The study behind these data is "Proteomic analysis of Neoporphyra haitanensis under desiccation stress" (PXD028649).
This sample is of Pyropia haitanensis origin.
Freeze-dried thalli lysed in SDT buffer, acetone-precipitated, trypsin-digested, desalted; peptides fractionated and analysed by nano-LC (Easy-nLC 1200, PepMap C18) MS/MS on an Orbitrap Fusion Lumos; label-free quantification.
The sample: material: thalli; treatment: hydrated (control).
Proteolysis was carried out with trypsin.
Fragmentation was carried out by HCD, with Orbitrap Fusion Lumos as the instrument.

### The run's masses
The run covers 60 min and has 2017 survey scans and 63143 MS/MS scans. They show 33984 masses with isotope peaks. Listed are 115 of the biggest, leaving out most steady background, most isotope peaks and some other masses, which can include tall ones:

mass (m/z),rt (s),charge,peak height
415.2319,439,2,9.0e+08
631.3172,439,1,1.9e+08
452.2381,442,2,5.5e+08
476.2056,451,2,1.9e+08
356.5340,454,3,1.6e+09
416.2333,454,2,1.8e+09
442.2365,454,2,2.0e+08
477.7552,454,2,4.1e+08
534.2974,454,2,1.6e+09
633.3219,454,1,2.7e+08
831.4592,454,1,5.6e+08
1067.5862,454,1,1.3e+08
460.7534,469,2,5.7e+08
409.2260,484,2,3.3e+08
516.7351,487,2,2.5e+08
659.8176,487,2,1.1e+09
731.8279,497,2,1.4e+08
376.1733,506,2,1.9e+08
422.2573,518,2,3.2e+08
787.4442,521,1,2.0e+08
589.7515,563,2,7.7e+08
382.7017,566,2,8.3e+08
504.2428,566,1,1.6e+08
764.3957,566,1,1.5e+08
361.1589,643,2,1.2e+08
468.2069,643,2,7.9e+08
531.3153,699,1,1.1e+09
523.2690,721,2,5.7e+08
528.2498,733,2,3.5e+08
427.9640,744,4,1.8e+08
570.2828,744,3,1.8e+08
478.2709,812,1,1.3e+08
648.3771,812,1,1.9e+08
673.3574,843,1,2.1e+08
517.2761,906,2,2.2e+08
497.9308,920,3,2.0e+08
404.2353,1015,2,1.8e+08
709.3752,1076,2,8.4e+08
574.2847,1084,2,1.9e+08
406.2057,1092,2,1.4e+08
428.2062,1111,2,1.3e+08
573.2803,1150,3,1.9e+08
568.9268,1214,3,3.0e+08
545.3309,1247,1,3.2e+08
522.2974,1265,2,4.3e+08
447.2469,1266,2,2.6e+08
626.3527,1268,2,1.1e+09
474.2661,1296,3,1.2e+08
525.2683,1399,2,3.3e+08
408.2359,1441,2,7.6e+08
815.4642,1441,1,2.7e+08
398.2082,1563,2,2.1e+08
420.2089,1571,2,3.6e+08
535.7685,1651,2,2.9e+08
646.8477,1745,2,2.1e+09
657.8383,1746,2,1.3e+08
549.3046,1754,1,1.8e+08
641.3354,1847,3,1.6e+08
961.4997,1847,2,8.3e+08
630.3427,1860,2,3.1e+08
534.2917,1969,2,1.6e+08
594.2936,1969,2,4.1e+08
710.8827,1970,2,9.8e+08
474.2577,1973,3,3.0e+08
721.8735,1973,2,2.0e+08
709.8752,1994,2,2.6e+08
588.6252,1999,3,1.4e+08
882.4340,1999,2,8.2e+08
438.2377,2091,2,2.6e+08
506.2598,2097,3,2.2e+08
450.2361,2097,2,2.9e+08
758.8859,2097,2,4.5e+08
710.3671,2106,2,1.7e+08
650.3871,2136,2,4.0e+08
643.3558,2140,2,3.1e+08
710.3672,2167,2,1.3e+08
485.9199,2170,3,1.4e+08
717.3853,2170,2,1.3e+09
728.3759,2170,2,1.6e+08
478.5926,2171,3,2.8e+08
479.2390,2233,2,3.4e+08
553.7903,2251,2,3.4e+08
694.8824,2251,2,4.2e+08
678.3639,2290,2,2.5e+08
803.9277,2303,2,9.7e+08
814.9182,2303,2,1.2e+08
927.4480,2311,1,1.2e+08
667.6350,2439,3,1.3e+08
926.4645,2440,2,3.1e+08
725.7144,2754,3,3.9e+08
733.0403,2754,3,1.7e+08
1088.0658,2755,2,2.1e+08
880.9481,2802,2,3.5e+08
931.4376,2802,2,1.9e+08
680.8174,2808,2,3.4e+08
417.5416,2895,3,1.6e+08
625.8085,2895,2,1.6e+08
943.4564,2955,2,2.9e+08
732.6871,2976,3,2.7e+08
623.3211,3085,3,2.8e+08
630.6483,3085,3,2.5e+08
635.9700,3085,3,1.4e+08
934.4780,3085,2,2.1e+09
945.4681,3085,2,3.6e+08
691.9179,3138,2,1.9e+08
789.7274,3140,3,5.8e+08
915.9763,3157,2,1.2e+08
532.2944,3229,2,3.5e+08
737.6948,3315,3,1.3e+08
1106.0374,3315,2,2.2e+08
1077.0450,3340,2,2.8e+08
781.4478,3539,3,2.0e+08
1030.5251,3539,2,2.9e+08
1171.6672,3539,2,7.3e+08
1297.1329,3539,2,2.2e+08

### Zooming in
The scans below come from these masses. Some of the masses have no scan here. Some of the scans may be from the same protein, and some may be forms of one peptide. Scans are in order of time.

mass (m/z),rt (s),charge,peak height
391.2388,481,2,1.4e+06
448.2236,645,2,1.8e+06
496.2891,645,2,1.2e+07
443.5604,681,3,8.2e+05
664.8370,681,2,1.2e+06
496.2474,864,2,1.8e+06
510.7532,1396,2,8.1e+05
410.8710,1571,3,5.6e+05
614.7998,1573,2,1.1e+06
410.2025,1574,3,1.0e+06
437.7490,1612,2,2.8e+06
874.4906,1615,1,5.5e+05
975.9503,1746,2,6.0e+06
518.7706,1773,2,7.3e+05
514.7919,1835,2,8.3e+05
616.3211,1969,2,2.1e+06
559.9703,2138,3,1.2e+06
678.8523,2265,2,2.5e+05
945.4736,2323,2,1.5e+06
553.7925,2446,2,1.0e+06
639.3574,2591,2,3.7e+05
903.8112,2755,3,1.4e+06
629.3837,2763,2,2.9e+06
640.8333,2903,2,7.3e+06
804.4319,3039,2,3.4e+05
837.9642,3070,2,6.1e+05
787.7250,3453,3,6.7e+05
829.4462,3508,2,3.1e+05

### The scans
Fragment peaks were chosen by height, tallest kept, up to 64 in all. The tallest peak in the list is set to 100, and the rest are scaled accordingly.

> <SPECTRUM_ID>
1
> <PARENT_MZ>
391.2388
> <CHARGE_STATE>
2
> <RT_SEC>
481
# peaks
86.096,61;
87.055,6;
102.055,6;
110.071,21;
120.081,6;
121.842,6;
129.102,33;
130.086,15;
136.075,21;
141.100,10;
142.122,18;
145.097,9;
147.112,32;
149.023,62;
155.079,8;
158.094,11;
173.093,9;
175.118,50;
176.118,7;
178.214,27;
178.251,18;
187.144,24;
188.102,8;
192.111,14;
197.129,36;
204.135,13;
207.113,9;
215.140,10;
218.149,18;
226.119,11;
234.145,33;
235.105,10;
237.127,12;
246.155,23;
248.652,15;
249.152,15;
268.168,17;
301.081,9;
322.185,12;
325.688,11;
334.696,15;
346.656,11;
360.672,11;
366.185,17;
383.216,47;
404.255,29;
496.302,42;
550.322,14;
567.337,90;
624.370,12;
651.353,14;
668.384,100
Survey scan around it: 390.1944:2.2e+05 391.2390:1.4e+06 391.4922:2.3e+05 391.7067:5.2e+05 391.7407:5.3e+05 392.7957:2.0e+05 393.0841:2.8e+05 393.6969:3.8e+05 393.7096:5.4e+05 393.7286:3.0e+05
Ions assigned:
* 175.118 = y1 +R
* 246.155 = y2 +A
* 383.216 = y3 +H
* 496.302 = y4 +I
* 248.652 = y4(2+)
* 567.337 = y5 +A
* 668.384 = y6 +T
* 334.696 = y6(2+)
* 215.140 = b2 +IT
* 158.094 = y1-17
* 366.185 = y3-17
* 651.353 = y6-17
* 325.688 = y6-18(2+)
* 197.129 = b2-18
* 268.168 = b3-18
* 187.144 = a2
* 145.097 = TA-28 internal
* 173.093 = TA internal
* 322.185 = AIH internal
* 86.096 = L/I immonium
* 110.071 = H immonium
Putative peptide: ITAIHAR
Posterior probability: 95%
From: Uncharacterized protein (I4F81_000164, A0ACC3BJ79, Pyropia yezoensis)

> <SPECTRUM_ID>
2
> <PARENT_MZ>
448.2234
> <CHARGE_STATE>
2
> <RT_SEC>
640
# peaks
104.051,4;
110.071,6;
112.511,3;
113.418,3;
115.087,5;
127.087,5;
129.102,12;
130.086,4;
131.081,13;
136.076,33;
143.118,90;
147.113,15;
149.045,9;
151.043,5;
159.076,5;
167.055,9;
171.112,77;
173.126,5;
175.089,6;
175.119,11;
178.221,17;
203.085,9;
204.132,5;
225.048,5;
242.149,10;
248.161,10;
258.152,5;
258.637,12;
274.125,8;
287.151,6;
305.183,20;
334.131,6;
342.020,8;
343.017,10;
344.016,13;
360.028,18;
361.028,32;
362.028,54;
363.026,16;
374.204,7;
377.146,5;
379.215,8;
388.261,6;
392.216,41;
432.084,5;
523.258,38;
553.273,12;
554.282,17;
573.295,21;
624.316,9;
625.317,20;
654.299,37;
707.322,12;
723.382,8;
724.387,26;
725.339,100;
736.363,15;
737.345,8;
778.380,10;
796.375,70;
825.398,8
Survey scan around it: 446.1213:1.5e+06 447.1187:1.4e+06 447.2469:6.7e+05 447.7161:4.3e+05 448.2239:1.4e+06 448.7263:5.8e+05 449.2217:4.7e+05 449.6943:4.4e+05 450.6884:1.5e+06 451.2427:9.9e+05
Ions assigned:
* 147.113 = y1 +K
* 248.161 = y2 +T
* 305.183 = y3 +G
* 523.258 = y5 +M(+15.99)A
* 654.299 = y6 +M
* 725.339 = y7 +A
* 796.375 = y8 +A
* 171.112 = b2 +VA
* 242.149 = b3 +A
* 129.102 = y1-18
* 130.086 = y1-17
* 707.322 = y7-18
* 143.118 = a2
* 131.081 = GT-28 internal
* 159.076 = GT internal
* 175.089 = AM-28 internal
* 203.085 = AM internal
* 274.125 = AAM internal
* 104.051 = M immonium
Putative peptide: VAAMM(+15.99)AGTK
Posterior probability: 95%
From: Uncharacterized protein (I4F81_005154, A0ACC3BY12, Pyropia yezoensis)

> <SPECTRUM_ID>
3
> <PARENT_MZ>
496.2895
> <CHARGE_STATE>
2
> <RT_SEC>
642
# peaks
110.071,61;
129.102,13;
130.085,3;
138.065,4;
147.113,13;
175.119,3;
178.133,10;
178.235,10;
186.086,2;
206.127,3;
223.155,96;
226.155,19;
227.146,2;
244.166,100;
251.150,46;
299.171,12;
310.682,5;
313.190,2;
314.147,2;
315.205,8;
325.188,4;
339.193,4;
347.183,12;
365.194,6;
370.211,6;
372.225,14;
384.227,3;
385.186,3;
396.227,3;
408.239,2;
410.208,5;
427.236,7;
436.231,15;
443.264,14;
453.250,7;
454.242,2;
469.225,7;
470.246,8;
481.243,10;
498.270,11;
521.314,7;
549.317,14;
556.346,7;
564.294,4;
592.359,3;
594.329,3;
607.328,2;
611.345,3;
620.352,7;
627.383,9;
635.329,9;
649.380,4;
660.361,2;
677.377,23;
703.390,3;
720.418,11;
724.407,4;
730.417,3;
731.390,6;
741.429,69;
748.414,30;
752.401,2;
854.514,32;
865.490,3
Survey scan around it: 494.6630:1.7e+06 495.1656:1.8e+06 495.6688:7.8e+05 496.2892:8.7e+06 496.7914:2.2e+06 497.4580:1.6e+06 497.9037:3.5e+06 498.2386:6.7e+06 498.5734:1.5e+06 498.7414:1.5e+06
Ions assigned:
* 147.113 = y1 +K
* 244.166 = y2 +P
* 315.205 = y3 +A
* 372.225 = y4 +G
* 443.264 = y5 +A
* 556.346 = y6 +L
* 627.383 = y7 +A
* 741.429 = y8 +N
* 854.514 = y9 +I
* 251.150 = b2 +HI
* 365.194 = b3 +N
* 436.231 = b4 +A
* 549.317 = b5 +L
* 620.352 = b6 +A
* 310.682 = b6(2+)
* 677.377 = b7 +G
* 339.193 = b7(2+)
* 748.414 = b8 +A
* 129.102 = y1-18
* 130.085 = y1-17
* 226.155 = y2-18
* 724.407 = y8-17
* 347.183 = b3-18
* 731.390 = b8-17
* 223.155 = a2
* 408.239 = a4
* 592.359 = a6
* 649.380 = a7
* 720.418 = a8
* 299.171 = INA internal
* 313.190 = ALAG internal
* 370.211 = NALA internal
* 110.071 = H immonium
Putative peptide: HINALAGAPK
Posterior probability: 99%
From: Uncharacterized protein (I4F81_000164, A0ACC3BJ79, Pyropia yezoensis)

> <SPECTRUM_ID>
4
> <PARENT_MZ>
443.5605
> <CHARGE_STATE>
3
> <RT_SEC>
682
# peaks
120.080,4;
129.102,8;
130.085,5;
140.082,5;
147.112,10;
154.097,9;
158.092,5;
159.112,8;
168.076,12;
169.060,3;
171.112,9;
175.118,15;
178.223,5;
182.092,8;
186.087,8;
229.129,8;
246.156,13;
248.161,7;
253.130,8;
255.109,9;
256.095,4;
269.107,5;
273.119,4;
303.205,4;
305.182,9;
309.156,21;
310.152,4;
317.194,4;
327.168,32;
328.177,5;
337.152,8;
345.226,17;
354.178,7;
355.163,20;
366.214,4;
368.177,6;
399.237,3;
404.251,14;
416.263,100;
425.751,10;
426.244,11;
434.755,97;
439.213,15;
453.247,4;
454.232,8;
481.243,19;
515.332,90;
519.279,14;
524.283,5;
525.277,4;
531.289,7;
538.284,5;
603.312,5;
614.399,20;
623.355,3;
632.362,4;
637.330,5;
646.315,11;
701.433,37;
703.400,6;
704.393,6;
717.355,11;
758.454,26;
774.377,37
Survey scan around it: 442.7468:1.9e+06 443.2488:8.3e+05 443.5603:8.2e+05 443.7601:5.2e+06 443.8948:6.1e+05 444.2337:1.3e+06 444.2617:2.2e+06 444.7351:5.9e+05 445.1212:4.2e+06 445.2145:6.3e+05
Ions assigned:
* 147.112 = y1 +K
* 303.205 = y3 +GV
* 603.312 = y6 +NAD
* 481.243 = y10(2+)
* 269.107 = b2 +HM
* 368.177 = b3 +V
* 439.213 = b4 +A
* 538.284 = b5 +V
* 129.102 = y1-18
* 130.085 = y1-17
* 774.377 = y8-17
Putative peptide: HMVAVSTNADGVK
Posterior probability: 90%
From: Uncharacterized protein (I4F81_005154, A0ACC3BY12, Pyropia yezoensis)

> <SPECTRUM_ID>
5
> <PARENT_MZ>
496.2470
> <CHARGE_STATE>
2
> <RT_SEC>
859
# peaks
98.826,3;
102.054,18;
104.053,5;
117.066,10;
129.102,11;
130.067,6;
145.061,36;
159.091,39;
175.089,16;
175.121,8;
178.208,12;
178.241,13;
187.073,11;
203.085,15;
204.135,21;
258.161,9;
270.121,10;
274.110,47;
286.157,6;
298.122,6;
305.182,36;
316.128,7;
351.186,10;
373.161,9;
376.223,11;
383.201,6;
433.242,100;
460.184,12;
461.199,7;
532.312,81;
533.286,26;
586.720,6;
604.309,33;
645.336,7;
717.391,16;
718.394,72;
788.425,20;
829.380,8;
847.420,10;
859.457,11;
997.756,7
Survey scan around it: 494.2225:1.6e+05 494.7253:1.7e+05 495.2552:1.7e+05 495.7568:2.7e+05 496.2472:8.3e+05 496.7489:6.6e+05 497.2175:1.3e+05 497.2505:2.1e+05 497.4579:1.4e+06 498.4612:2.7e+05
Ions assigned:
* 204.135 = y2 +GK
* 305.182 = y3 +T
* 376.223 = y4 +A
* 433.242 = y5 +G
* 532.312 = y6 +V
* 718.394 = y7 +W
* 847.420 = y8 +E
* 145.061 = b2 +SG
* 460.184 = b4 +EW
* 129.102 = y1-18
* 351.186 = y7-17(2+)
* 117.066 = a2
* 187.073 = GE internal
* 258.161 = WV-28 internal
* 286.157 = WV internal
* 316.128 = EW internal
* 102.054 = E immonium
* 159.091 = W immonium
Putative peptide: SGEWVGATGK
Posterior probability: 99%
From: Uncharacterized protein (I4F81_005154, A0ACC3BY12, Pyropia yezoensis)

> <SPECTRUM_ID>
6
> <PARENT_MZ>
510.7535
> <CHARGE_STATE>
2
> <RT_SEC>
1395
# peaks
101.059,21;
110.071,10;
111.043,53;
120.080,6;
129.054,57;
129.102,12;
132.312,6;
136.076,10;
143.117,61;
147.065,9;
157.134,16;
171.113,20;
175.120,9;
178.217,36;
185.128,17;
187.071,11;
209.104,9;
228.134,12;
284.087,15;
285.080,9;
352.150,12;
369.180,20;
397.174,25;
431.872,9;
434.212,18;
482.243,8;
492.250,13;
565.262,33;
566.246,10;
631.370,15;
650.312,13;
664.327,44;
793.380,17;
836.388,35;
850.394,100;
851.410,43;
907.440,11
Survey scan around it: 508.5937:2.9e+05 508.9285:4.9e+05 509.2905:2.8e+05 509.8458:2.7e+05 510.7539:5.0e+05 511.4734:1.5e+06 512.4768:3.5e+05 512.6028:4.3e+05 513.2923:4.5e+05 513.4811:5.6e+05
Ions assigned:
* 175.120 = y1 +R
* 434.212 = y4 +AMG
* 565.262 = y5 +M
* 664.327 = y6 +V
* 793.380 = y7 +E
* 850.394 = y8 +G
* 171.113 = b2 +AV
* 228.134 = b3 +G
* 143.117 = a2
Putative peptide: AVGEVMAMGR
Posterior probability: 99%
From: Uncharacterized protein (I4F81_009660, A0ACC3CA78, Pyropia yezoensis)

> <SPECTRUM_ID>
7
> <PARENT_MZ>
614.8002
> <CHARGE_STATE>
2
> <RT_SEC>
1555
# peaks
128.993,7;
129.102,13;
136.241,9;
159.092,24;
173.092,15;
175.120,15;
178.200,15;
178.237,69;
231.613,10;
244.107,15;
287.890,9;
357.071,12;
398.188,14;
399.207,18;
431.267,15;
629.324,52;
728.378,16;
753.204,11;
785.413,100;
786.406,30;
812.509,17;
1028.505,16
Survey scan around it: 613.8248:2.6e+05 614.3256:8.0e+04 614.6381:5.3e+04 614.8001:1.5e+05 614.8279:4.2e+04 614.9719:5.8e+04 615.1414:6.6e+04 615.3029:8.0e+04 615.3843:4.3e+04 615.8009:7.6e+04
Ions assigned:
* 175.120 = y1 +R
* 399.207 = y3 +SH
* 629.324 = y5 +MV
* 728.378 = y6 +V
* 785.413 = y7 +G
* 1028.505 = y9 +GW
* 173.092 = a2
* 244.107 = GW internal
* 159.092 = W immonium
Putative peptide: EAGWGVMVSHR
Posterior probability: 99%
From: Uncharacterized protein (I4F81_000164, A0ACC3BJ79, Pyropia yezoensis)

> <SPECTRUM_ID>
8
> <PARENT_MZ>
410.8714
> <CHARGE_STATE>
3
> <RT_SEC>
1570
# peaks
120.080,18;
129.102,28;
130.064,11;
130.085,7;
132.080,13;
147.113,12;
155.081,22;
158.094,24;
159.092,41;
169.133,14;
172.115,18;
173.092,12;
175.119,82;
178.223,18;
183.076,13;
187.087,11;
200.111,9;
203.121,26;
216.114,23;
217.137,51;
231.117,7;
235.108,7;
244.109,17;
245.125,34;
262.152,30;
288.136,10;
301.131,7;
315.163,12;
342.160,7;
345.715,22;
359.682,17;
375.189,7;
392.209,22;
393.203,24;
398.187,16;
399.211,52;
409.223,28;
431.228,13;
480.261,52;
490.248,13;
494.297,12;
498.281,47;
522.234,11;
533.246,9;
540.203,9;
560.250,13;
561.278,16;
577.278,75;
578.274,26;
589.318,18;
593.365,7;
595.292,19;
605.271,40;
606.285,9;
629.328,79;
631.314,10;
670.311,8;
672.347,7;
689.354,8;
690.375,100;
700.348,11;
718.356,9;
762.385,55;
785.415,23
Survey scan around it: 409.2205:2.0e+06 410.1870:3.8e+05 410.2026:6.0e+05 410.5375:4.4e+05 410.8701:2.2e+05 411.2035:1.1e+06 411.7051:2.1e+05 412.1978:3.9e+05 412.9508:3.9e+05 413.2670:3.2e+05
Ions assigned:
* 175.119 = y1 +R
* 399.211 = y3 +SH
* 200.111 = y3(2+)
* 498.281 = y4 +V
* 629.328 = y5 +M
* 315.163 = y5(2+)
* 785.415 = y7 +GV
* 393.203 = y7(2+)
* 158.094 = y1-17
* 480.261 = y4-18
* 183.076 = b2-18
* 173.092 = a2
* 301.131 = GWG internal
* 159.092 = W immonium
Putative peptide: EAGWGVMVSHR isolated at M+2
Posterior probability: 95%
From: Uncharacterized protein (I4F81_000164, A0ACC3BJ79, Pyropia yezoensis)

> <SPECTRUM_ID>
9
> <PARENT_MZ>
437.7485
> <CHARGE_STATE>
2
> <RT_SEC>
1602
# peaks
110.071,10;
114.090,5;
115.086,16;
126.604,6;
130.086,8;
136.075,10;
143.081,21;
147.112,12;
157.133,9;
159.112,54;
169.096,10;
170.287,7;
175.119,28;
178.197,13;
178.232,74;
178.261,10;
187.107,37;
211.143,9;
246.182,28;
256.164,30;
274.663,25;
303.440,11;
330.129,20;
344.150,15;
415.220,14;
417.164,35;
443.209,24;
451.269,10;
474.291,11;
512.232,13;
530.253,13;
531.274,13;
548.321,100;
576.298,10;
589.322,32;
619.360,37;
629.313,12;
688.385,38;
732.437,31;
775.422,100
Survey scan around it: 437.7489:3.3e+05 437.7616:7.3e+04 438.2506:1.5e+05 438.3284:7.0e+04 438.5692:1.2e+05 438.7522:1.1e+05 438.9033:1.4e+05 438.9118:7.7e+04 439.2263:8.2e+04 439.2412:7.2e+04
Ions assigned:
* 147.112 = y1 +K
* 246.182 = y2 +V
* 474.291 = y4 +DI
* 589.322 = y5 +D
* 688.385 = y6 +V
* 775.422 = y7 +S
* 187.107 = b2 +VS
* 629.313 = b6
* 130.086 = y1-17
* 169.096 = b2-18
* 159.112 = a2
* 330.129 = VDD internal
* 417.164 = SVDD internal
* 443.209 = VDDI internal
Putative peptide: VSVDDIVK
Posterior probability: 99%
From: Uncharacterized protein (I4F81_006559, A0ACC3C1N3, Pyropia yezoensis)

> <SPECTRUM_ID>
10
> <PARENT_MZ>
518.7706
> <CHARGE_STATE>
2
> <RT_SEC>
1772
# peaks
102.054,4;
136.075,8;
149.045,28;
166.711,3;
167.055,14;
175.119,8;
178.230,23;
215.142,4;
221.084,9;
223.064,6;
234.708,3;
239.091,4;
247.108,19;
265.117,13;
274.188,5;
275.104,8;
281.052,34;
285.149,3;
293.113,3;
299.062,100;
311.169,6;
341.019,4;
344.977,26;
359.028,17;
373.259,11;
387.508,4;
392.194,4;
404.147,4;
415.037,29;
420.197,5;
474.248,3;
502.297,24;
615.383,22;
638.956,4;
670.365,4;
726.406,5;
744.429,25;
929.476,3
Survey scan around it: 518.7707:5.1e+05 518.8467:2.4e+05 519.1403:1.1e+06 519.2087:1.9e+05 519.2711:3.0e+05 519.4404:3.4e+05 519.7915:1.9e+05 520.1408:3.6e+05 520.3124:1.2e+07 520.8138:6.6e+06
Ions assigned:
* 175.119 = y1 +R
* 274.188 = y2 +V
* 373.259 = y3 +V
* 502.297 = y4 +E
* 615.383 = y5 +L
* 744.429 = y6 +E
* 293.113 = b2 +EY
* 726.406 = y6-18
* 275.104 = b2-18
* 404.147 = b3-18
* 102.054 = a1
* 265.117 = a2
* 136.075 = Y immonium
Putative peptide: EYELEVVR
Posterior probability: 99%
From: Uncharacterized protein (I4F81_009660, A0ACC3CA78, Pyropia yezoensis)

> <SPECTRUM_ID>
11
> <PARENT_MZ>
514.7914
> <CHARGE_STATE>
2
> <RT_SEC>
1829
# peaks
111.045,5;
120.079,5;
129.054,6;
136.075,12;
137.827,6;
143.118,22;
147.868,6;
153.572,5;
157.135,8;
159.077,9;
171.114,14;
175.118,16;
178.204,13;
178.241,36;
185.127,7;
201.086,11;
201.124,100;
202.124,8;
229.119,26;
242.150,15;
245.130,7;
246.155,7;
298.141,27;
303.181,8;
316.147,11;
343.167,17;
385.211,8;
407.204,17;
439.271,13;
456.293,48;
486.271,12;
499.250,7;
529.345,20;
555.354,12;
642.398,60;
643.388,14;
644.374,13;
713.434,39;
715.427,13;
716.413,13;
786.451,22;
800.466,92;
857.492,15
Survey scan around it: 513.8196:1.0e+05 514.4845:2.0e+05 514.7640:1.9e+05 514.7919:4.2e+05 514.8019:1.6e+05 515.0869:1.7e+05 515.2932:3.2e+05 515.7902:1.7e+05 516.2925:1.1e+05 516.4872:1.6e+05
Ions assigned:
* 175.118 = y1 +R
* 246.155 = y2 +A
* 456.293 = y4 +PL
* 555.354 = y5 +V
* 642.398 = y6 +S
* 713.434 = y7 +A
* 800.466 = y8 +S
* 229.119 = b2 +DL
* 316.147 = b3 +S
* 439.271 = y4-17
* 298.141 = b3-18
* 201.124 = a2
* 157.135 = LA-28 internal
* 159.077 = SA internal
* 185.127 = LA internal
Putative peptide: DLSASVPLAR
Posterior probability: 99%
From: Uncharacterized protein (I4F81_009660, A0ACC3CA78, Pyropia yezoensis)

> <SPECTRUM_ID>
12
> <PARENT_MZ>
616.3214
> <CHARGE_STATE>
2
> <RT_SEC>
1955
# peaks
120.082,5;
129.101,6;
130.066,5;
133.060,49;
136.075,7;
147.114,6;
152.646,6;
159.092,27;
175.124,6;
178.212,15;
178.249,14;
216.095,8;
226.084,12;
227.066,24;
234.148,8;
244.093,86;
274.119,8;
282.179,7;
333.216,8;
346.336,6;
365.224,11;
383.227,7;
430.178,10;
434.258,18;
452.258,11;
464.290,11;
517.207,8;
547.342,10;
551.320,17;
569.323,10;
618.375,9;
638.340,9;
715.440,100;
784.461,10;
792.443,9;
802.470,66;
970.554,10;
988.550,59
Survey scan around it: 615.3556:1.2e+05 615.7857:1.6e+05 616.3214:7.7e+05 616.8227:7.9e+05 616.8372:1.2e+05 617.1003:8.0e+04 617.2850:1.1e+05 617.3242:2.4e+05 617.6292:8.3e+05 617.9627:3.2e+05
Ions assigned:
* 147.114 = y1 +K
* 234.148 = y2 +S
* 333.216 = y3 +V
* 434.258 = y4 +T
* 547.342 = y5 +L
* 618.375 = y6 +A
* 715.440 = y7 +P
* 802.470 = y8 +S
* 988.550 = y9 +W
* 244.093 = b2 +DQ
* 430.178 = b3 +W
* 517.207 = b4 +S
* 129.101 = y1-18
* 784.461 = y8-18
* 970.554 = y9-18
* 226.084 = b2-18
* 227.066 = b2-17
* 216.095 = a2
* 274.119 = WS internal
* 159.092 = W immonium
Putative peptide: DQWSPALTVSK
Posterior probability: 99%
From: Uncharacterized protein (I4F81_002460, A0ACC3BPW5, Pyropia yezoensis)

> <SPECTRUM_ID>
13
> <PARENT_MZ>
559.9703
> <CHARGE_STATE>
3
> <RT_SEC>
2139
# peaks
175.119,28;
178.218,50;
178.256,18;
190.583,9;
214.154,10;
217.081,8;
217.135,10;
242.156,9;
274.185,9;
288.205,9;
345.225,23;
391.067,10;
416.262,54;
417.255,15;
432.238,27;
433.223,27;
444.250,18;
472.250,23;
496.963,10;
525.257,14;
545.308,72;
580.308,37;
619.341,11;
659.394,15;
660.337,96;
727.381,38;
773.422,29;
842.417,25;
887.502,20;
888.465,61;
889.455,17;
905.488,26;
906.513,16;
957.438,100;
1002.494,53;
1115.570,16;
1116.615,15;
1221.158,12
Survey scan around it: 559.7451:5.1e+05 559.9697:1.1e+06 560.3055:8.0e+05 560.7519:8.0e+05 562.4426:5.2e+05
Ions assigned:
* 175.119 = y1 +R
* 274.185 = y2 +V
* 345.225 = y3 +A
* 416.262 = y4 +A
* 545.308 = y5 +E
* 660.337 = y6 +D
* 773.422 = y7 +L
* 1002.494 = y10 +GGD
* 1115.570 = y11 +L
* 905.488 = b9
* 432.238 = b4-18
* 433.223 = b4-17
* 659.394 = b6-17
* 888.465 = b9-17
* 214.154 = a2
Putative peptide: QIAHILGGDLDEAAVR
Posterior probability: 99%
From: Uncharacterized protein (I4F81_009660, A0ACC3CA78, Pyropia yezoensis)

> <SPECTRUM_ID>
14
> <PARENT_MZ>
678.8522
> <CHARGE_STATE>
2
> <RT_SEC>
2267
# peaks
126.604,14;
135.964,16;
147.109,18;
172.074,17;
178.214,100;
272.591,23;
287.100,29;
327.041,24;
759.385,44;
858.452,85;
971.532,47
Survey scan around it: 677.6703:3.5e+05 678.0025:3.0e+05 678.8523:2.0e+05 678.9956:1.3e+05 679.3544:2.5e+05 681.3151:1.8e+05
Ions assigned:
* 759.385 = y6
* 858.452 = y7 +V
* 971.532 = y8 +I
* 172.074 = b2 +NG
* 287.100 = b3 +D
Putative peptide: NGDVIVIEMNPR
Posterior probability: 90%
From: Uncharacterized protein (I4F81_009660, A0ACC3CA78, Pyropia yezoensis)

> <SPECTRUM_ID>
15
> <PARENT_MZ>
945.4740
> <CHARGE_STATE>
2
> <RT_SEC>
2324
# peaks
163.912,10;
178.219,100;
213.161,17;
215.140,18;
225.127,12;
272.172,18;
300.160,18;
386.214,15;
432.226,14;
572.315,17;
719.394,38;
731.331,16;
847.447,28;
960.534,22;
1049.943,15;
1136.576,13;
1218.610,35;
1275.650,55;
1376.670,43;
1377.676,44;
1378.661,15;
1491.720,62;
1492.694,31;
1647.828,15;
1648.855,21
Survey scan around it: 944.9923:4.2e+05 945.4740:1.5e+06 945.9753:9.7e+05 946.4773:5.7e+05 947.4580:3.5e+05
Ions assigned:
* 272.172 = y2 +PR
* 386.214 = y3 +N
* 572.315 = y5 +SV
* 719.394 = y6 +F
* 847.447 = y7 +Q
* 960.534 = y8 +I
* 1218.610 = y11 +GSN
* 1275.650 = y12 +G
* 1376.670 = y13 +T
* 1491.720 = y14 +D
* 1647.828 = y16 +GV
* 300.160 = b3 +EIG
* 225.127 = b2-18
* 215.140 = a2
* 1377.676 = y13 isotope
Putative peptide: EIGVDTGGSNIQFSVNPR
Posterior probability: 99%
From: Uncharacterized protein (I4F81_009660, A0ACC3CA78, Pyropia yezoensis)

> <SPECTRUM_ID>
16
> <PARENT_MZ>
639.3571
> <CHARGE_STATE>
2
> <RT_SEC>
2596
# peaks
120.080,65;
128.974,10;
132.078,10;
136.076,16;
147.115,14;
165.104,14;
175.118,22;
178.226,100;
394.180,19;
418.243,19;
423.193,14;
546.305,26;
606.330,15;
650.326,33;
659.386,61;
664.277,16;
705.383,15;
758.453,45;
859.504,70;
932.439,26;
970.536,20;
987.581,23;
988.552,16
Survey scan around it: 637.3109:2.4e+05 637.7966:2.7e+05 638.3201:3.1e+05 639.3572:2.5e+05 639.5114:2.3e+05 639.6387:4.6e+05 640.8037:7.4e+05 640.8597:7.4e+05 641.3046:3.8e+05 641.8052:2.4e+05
Ions assigned:
* 175.118 = y1 +R
* 418.243 = y4 +SVG
* 546.305 = y5 +Q
* 659.386 = y6 +L
* 758.453 = y7 +V
* 859.504 = y8 +T
* 970.536 = y9-17
* 120.080 = F immonium
Putative peptide: AAFQTVLQSVGR isolated at M+1
Posterior probability: 99%
From: Uncharacterized protein (I4F81_006391, A0ACC3C108, Pyropia yezoensis)

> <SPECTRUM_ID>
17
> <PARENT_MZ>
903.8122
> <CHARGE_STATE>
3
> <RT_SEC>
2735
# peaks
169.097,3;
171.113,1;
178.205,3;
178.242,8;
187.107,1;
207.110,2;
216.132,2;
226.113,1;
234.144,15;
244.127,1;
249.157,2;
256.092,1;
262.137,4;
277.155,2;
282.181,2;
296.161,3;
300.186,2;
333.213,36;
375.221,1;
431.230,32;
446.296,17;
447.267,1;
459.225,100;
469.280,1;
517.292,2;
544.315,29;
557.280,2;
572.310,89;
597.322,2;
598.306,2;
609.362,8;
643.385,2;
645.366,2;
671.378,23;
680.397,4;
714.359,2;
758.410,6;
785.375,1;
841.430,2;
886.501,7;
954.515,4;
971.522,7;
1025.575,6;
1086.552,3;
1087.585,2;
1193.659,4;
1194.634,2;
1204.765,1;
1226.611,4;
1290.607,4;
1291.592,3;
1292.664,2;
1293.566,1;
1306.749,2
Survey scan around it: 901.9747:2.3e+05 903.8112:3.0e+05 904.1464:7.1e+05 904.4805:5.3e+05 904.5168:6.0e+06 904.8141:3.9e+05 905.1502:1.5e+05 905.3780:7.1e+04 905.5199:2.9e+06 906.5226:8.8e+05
Ions assigned: none
Putative peptide: unassigned

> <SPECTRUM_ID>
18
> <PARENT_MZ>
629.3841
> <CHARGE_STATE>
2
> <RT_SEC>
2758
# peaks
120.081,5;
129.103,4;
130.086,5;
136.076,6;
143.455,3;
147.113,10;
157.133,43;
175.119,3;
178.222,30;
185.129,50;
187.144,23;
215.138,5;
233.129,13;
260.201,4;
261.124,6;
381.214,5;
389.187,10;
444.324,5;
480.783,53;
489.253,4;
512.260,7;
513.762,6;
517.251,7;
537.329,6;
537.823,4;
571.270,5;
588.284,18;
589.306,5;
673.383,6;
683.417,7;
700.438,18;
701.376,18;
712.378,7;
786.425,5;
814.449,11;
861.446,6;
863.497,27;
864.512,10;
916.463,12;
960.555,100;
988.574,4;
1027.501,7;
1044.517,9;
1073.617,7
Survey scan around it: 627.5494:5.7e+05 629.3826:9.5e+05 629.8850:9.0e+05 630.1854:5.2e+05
Ions assigned:
* 147.113 = y1 +K
* 260.201 = y2 +L
* 444.324 = y4 +AL
* 700.438 = y6 +QQ
* 863.497 = y7 +Y
* 960.555 = y8 +P
* 480.783 = y8(2+)
* 1073.617 = y9 +L
* 537.329 = y9(2+)
* 185.129 = b2 +AL
* 814.449 = b7
* 129.103 = y1-18
* 130.086 = y1-17
* 683.417 = y6-17
* 157.133 = a2
* 233.129 = PY-28 internal
* 261.124 = PY internal
* 588.284 = PYQQA internal
* 136.076 = Y immonium
Putative peptide: ALLPYQQALLK
Posterior probability: 99%
From: Uncharacterized protein (I4F81_005154, A0ACC3BY12, Pyropia yezoensis)

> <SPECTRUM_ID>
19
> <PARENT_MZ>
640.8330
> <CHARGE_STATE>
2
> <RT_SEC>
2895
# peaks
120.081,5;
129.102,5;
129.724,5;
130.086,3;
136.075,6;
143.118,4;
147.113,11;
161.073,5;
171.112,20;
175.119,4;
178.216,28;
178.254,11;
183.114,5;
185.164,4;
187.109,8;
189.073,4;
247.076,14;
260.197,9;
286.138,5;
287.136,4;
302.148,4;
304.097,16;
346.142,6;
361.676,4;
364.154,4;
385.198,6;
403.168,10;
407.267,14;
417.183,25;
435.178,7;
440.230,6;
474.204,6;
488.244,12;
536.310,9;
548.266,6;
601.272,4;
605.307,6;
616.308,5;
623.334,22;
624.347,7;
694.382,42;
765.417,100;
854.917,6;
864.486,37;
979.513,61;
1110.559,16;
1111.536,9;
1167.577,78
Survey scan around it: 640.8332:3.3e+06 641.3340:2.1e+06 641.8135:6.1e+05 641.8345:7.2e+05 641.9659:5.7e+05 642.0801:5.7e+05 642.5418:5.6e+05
Ions assigned:
* 147.113 = y1 +K
* 260.197 = y2 +L
* 407.267 = y3 +F
* 536.310 = y4 +E
* 623.334 = y5 +S
* 694.382 = y6 +A
* 765.417 = y7 +A
* 864.486 = y8 +V
* 979.513 = y9 +D
* 1110.559 = y10 +M
* 1167.577 = y11 +G
* 171.112 = b2 +IG
* 302.148 = b3 +M
* 417.183 = b4 +D
* 129.102 = y1-18
* 130.086 = y1-17
* 143.118 = a2
* 247.076 = MD internal
* 304.097 = GMD internal
* 346.142 = MDV internal
* 364.154 = SEF internal
* 403.168 = GMDV internal
* 120.081 = F immonium
Putative peptide: IGMDVAASEFLK
Posterior probability: 99%
From: Uncharacterized protein (I4F81_000164, A0ACC3BJ79, Pyropia yezoensis)

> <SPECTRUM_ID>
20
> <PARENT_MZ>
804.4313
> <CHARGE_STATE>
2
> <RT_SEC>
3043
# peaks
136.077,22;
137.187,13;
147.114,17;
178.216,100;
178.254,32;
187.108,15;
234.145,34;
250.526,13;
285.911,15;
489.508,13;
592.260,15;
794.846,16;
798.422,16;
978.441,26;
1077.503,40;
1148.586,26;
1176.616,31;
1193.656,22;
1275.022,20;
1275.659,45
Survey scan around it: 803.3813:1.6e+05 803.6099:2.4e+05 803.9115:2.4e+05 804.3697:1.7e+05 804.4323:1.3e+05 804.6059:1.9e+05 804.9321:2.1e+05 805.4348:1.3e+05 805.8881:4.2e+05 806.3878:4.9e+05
Ions assigned:
* 147.114 = y1 +K
* 234.145 = y2 +S
* 1193.656 = y11
* 978.441 = b9
* 1077.503 = b10 +V
* 1275.659 = b12 +VV
Putative peptide: EGLDPETTLVVVVSK with a sodium ion in place of a proton (+21.982 Da) (unlocalised)
Posterior probability: 40%
From: Uncharacterized protein (I4F81_005154, A0ACC3BY12, Pyropia yezoensis), if the peptide is right

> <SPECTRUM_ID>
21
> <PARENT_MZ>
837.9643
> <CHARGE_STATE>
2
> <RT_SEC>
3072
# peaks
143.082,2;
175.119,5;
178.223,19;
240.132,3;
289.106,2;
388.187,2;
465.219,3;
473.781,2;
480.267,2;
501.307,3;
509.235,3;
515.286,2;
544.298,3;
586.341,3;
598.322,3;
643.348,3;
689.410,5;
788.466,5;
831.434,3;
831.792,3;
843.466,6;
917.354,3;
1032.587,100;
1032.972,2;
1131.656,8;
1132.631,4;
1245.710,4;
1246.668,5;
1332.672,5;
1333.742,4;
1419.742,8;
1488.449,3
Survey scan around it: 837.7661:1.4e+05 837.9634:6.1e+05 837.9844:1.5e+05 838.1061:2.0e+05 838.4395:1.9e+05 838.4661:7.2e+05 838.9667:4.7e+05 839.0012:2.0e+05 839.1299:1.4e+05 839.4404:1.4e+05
Ions assigned:
* 175.119 = y1 +R
* 501.307 = y5
* 788.466 = y8 +VST
* 1032.587 = y10 +PF
* 1131.656 = y11 +V
* 1245.710 = y12 +N
* 1419.742 = y14 +SS
* 143.082 = b2 +AA
* 643.348 = b7
* 388.187 = SSNV internal
Putative peptide: AALSSNVPFVSTLAAAR
Posterior probability: 99%
From: Uncharacterized protein (I4F81_009660, A0ACC3CA78, Pyropia yezoensis)

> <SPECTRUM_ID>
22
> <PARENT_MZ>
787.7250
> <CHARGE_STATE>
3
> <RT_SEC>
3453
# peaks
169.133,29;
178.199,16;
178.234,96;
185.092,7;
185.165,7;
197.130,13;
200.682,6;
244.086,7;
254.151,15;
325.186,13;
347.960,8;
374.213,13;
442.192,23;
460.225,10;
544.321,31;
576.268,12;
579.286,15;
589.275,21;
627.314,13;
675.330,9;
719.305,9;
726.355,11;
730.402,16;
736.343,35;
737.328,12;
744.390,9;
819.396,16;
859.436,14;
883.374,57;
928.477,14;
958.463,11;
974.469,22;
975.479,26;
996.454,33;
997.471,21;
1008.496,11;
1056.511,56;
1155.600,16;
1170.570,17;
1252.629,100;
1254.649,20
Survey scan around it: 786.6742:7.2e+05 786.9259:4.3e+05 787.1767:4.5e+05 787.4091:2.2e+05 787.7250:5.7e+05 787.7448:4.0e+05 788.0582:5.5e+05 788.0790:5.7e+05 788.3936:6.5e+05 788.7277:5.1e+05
Ions assigned:
* 579.286 = y5
* 726.355 = y6 +F
* 1056.511 = y10
* 1252.629 = y12 +PV
* 460.225 = b4
* 589.275 = b5 +E
* 736.343 = b6 +F
* 883.374 = b7 +M(+15.99)
* 996.454 = b8 +I
* 719.305 = b6-17
* 254.151 = PVG internal
* 374.213 = M(+15.99)IL internal
Putative peptide: LAM(+15.99)QEFM(+15.99)ILPVGATTFTEAMK
Posterior probability: 90%
From: Uncharacterized protein (I4F81_000164, A0ACC3BJ79, Pyropia yezoensis)

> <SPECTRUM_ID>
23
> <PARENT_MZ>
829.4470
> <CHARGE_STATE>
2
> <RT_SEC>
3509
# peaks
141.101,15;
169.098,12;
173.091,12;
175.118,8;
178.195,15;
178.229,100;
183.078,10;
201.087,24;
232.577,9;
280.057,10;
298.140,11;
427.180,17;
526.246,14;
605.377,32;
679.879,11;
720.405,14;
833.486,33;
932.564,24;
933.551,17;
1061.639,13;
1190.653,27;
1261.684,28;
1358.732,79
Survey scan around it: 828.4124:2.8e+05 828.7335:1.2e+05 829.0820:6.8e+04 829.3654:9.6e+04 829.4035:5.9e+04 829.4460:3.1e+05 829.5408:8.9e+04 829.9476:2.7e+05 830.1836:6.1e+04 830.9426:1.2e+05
Ions assigned:
* 175.118 = y1 +R
* 605.377 = y5
* 720.405 = y6 +D
* 833.486 = y7 +I
* 932.564 = y8 +V
* 1190.653 = y10 +EE
* 1261.684 = y11 +A
* 1358.732 = y12 +P
* 679.879 = y12(2+)
* 201.087 = b2 +EA
* 183.078 = b2-18
* 173.091 = a2
* 141.101 = PA-28 internal
* 169.098 = PA internal
* 298.140 = PAE internal
* 427.180 = PAEE internal
Putative peptide: EAVPAEEVIDFGLLR
Posterior probability: 99%
From: Uncharacterized protein (I4F81_006391, A0ACC3C108, Pyropia yezoensis)

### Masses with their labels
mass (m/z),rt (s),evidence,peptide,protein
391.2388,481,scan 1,ITAIHAR,Uncharacterized protein (A0ACC3BJ79)
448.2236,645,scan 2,VAAMM(+15.99)AGTK,Uncharacterized protein (A0ACC3BY12)
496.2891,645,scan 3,HINALAGAPK,Uncharacterized protein (A0ACC3BJ79)
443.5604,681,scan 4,HMVAVSTNADGVK,Uncharacterized protein (A0ACC3BY12)
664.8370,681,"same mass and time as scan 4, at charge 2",HMVAVSTNADGVK,Uncharacterized protein (A0ACC3BY12)
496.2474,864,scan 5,SGEWVGATGK,Uncharacterized protein (A0ACC3BY12)
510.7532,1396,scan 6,AVGEVMAMGR,Uncharacterized protein (A0ACC3CA78)
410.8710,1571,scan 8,EAGWGVMVSHR isolated at M+2,Uncharacterized protein (A0ACC3BJ79)
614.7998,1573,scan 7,EAGWGVMVSHR,Uncharacterized protein (A0ACC3BJ79)
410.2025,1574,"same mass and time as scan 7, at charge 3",EAGWGVMVSHR,Uncharacterized protein (A0ACC3BJ79)
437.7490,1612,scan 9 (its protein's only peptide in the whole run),VSVDDIVK,Uncharacterized protein (A0ACC3C1N3) (rests on one peptide)
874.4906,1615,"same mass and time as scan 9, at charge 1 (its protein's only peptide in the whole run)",VSVDDIVK,Uncharacterized protein (A0ACC3C1N3) (rests on one peptide)
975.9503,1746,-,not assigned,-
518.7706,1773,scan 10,EYELEVVR,Uncharacterized protein (A0ACC3CA78)
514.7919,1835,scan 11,DLSASVPLAR,Uncharacterized protein (A0ACC3CA78)
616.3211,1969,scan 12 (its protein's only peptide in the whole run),DQWSPALTVSK,Uncharacterized protein (A0ACC3BPW5) (rests on one peptide)
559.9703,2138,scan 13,QIAHILGGDLDEAAVR,Uncharacterized protein (A0ACC3CA78)
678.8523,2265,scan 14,NGDVIVIEMNPR,Uncharacterized protein (A0ACC3CA78)
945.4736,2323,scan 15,EIGVDTGGSNIQFSVNPR,Uncharacterized protein (A0ACC3CA78)
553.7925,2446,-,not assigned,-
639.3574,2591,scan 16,AAFQTVLQSVGR isolated at M+1,Uncharacterized protein (A0ACC3C108)
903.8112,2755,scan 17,not assigned,-
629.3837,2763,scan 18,ALLPYQQALLK,Uncharacterized protein (A0ACC3BY12)
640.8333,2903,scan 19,IGMDVAASEFLK,Uncharacterized protein (A0ACC3BJ79)
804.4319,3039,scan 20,"EGLDPETTLVVVVSK, carrying a sodium ion in place of a proton (+21.982 Da) at an undetermined site (only a guess)","Uncharacterized protein (A0ACC3BY12), if the peptide is right"
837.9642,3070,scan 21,AALSSNVPFVSTLAAAR,Uncharacterized protein (A0ACC3CA78)
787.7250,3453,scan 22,LAM(+15.99)QEFM(+15.99)ILPVGATTFTEAMK,Uncharacterized protein (A0ACC3BJ79)
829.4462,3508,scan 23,EAVPAEEVIDFGLLR,Uncharacterized protein (A0ACC3C108)

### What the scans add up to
- Scans 1, 3, 7, 8, 19 and 22: 5 peptides of Uncharacterized protein (I4F81_000164, A0ACC3BJ79, Pyropia yezoensis). These scans cover residues 13-19, 143-152, 173-193, 252-263 and 375-385 of its 447 residues.
- Scans 2, 4, 5 and 18: 4 peptides of Uncharacterized protein (I4F81_005154, A0ACC3BY12, Pyropia yezoensis). These scans cover residues 84-92, 141-150, 249-261 and 345-355 of its 559 residues. Scan 20 may belong here too.
- Scans 6, 10, 11, 13, 14, 15 and 21: 7 peptides of Uncharacterized protein (I4F81_009660, A0ACC3CA78, Pyropia yezoensis). These scans cover residues 224-231, 283-312, 388-397, 514-529, 1007-1016 and 1090-1106 of its 1343 residues.
- Scans 16 and 23: 2 peptides of Uncharacterized protein (I4F81_006391, A0ACC3C108, Pyropia yezoensis). These scans cover residues 474-485 and 695-709 of its 1013 residues.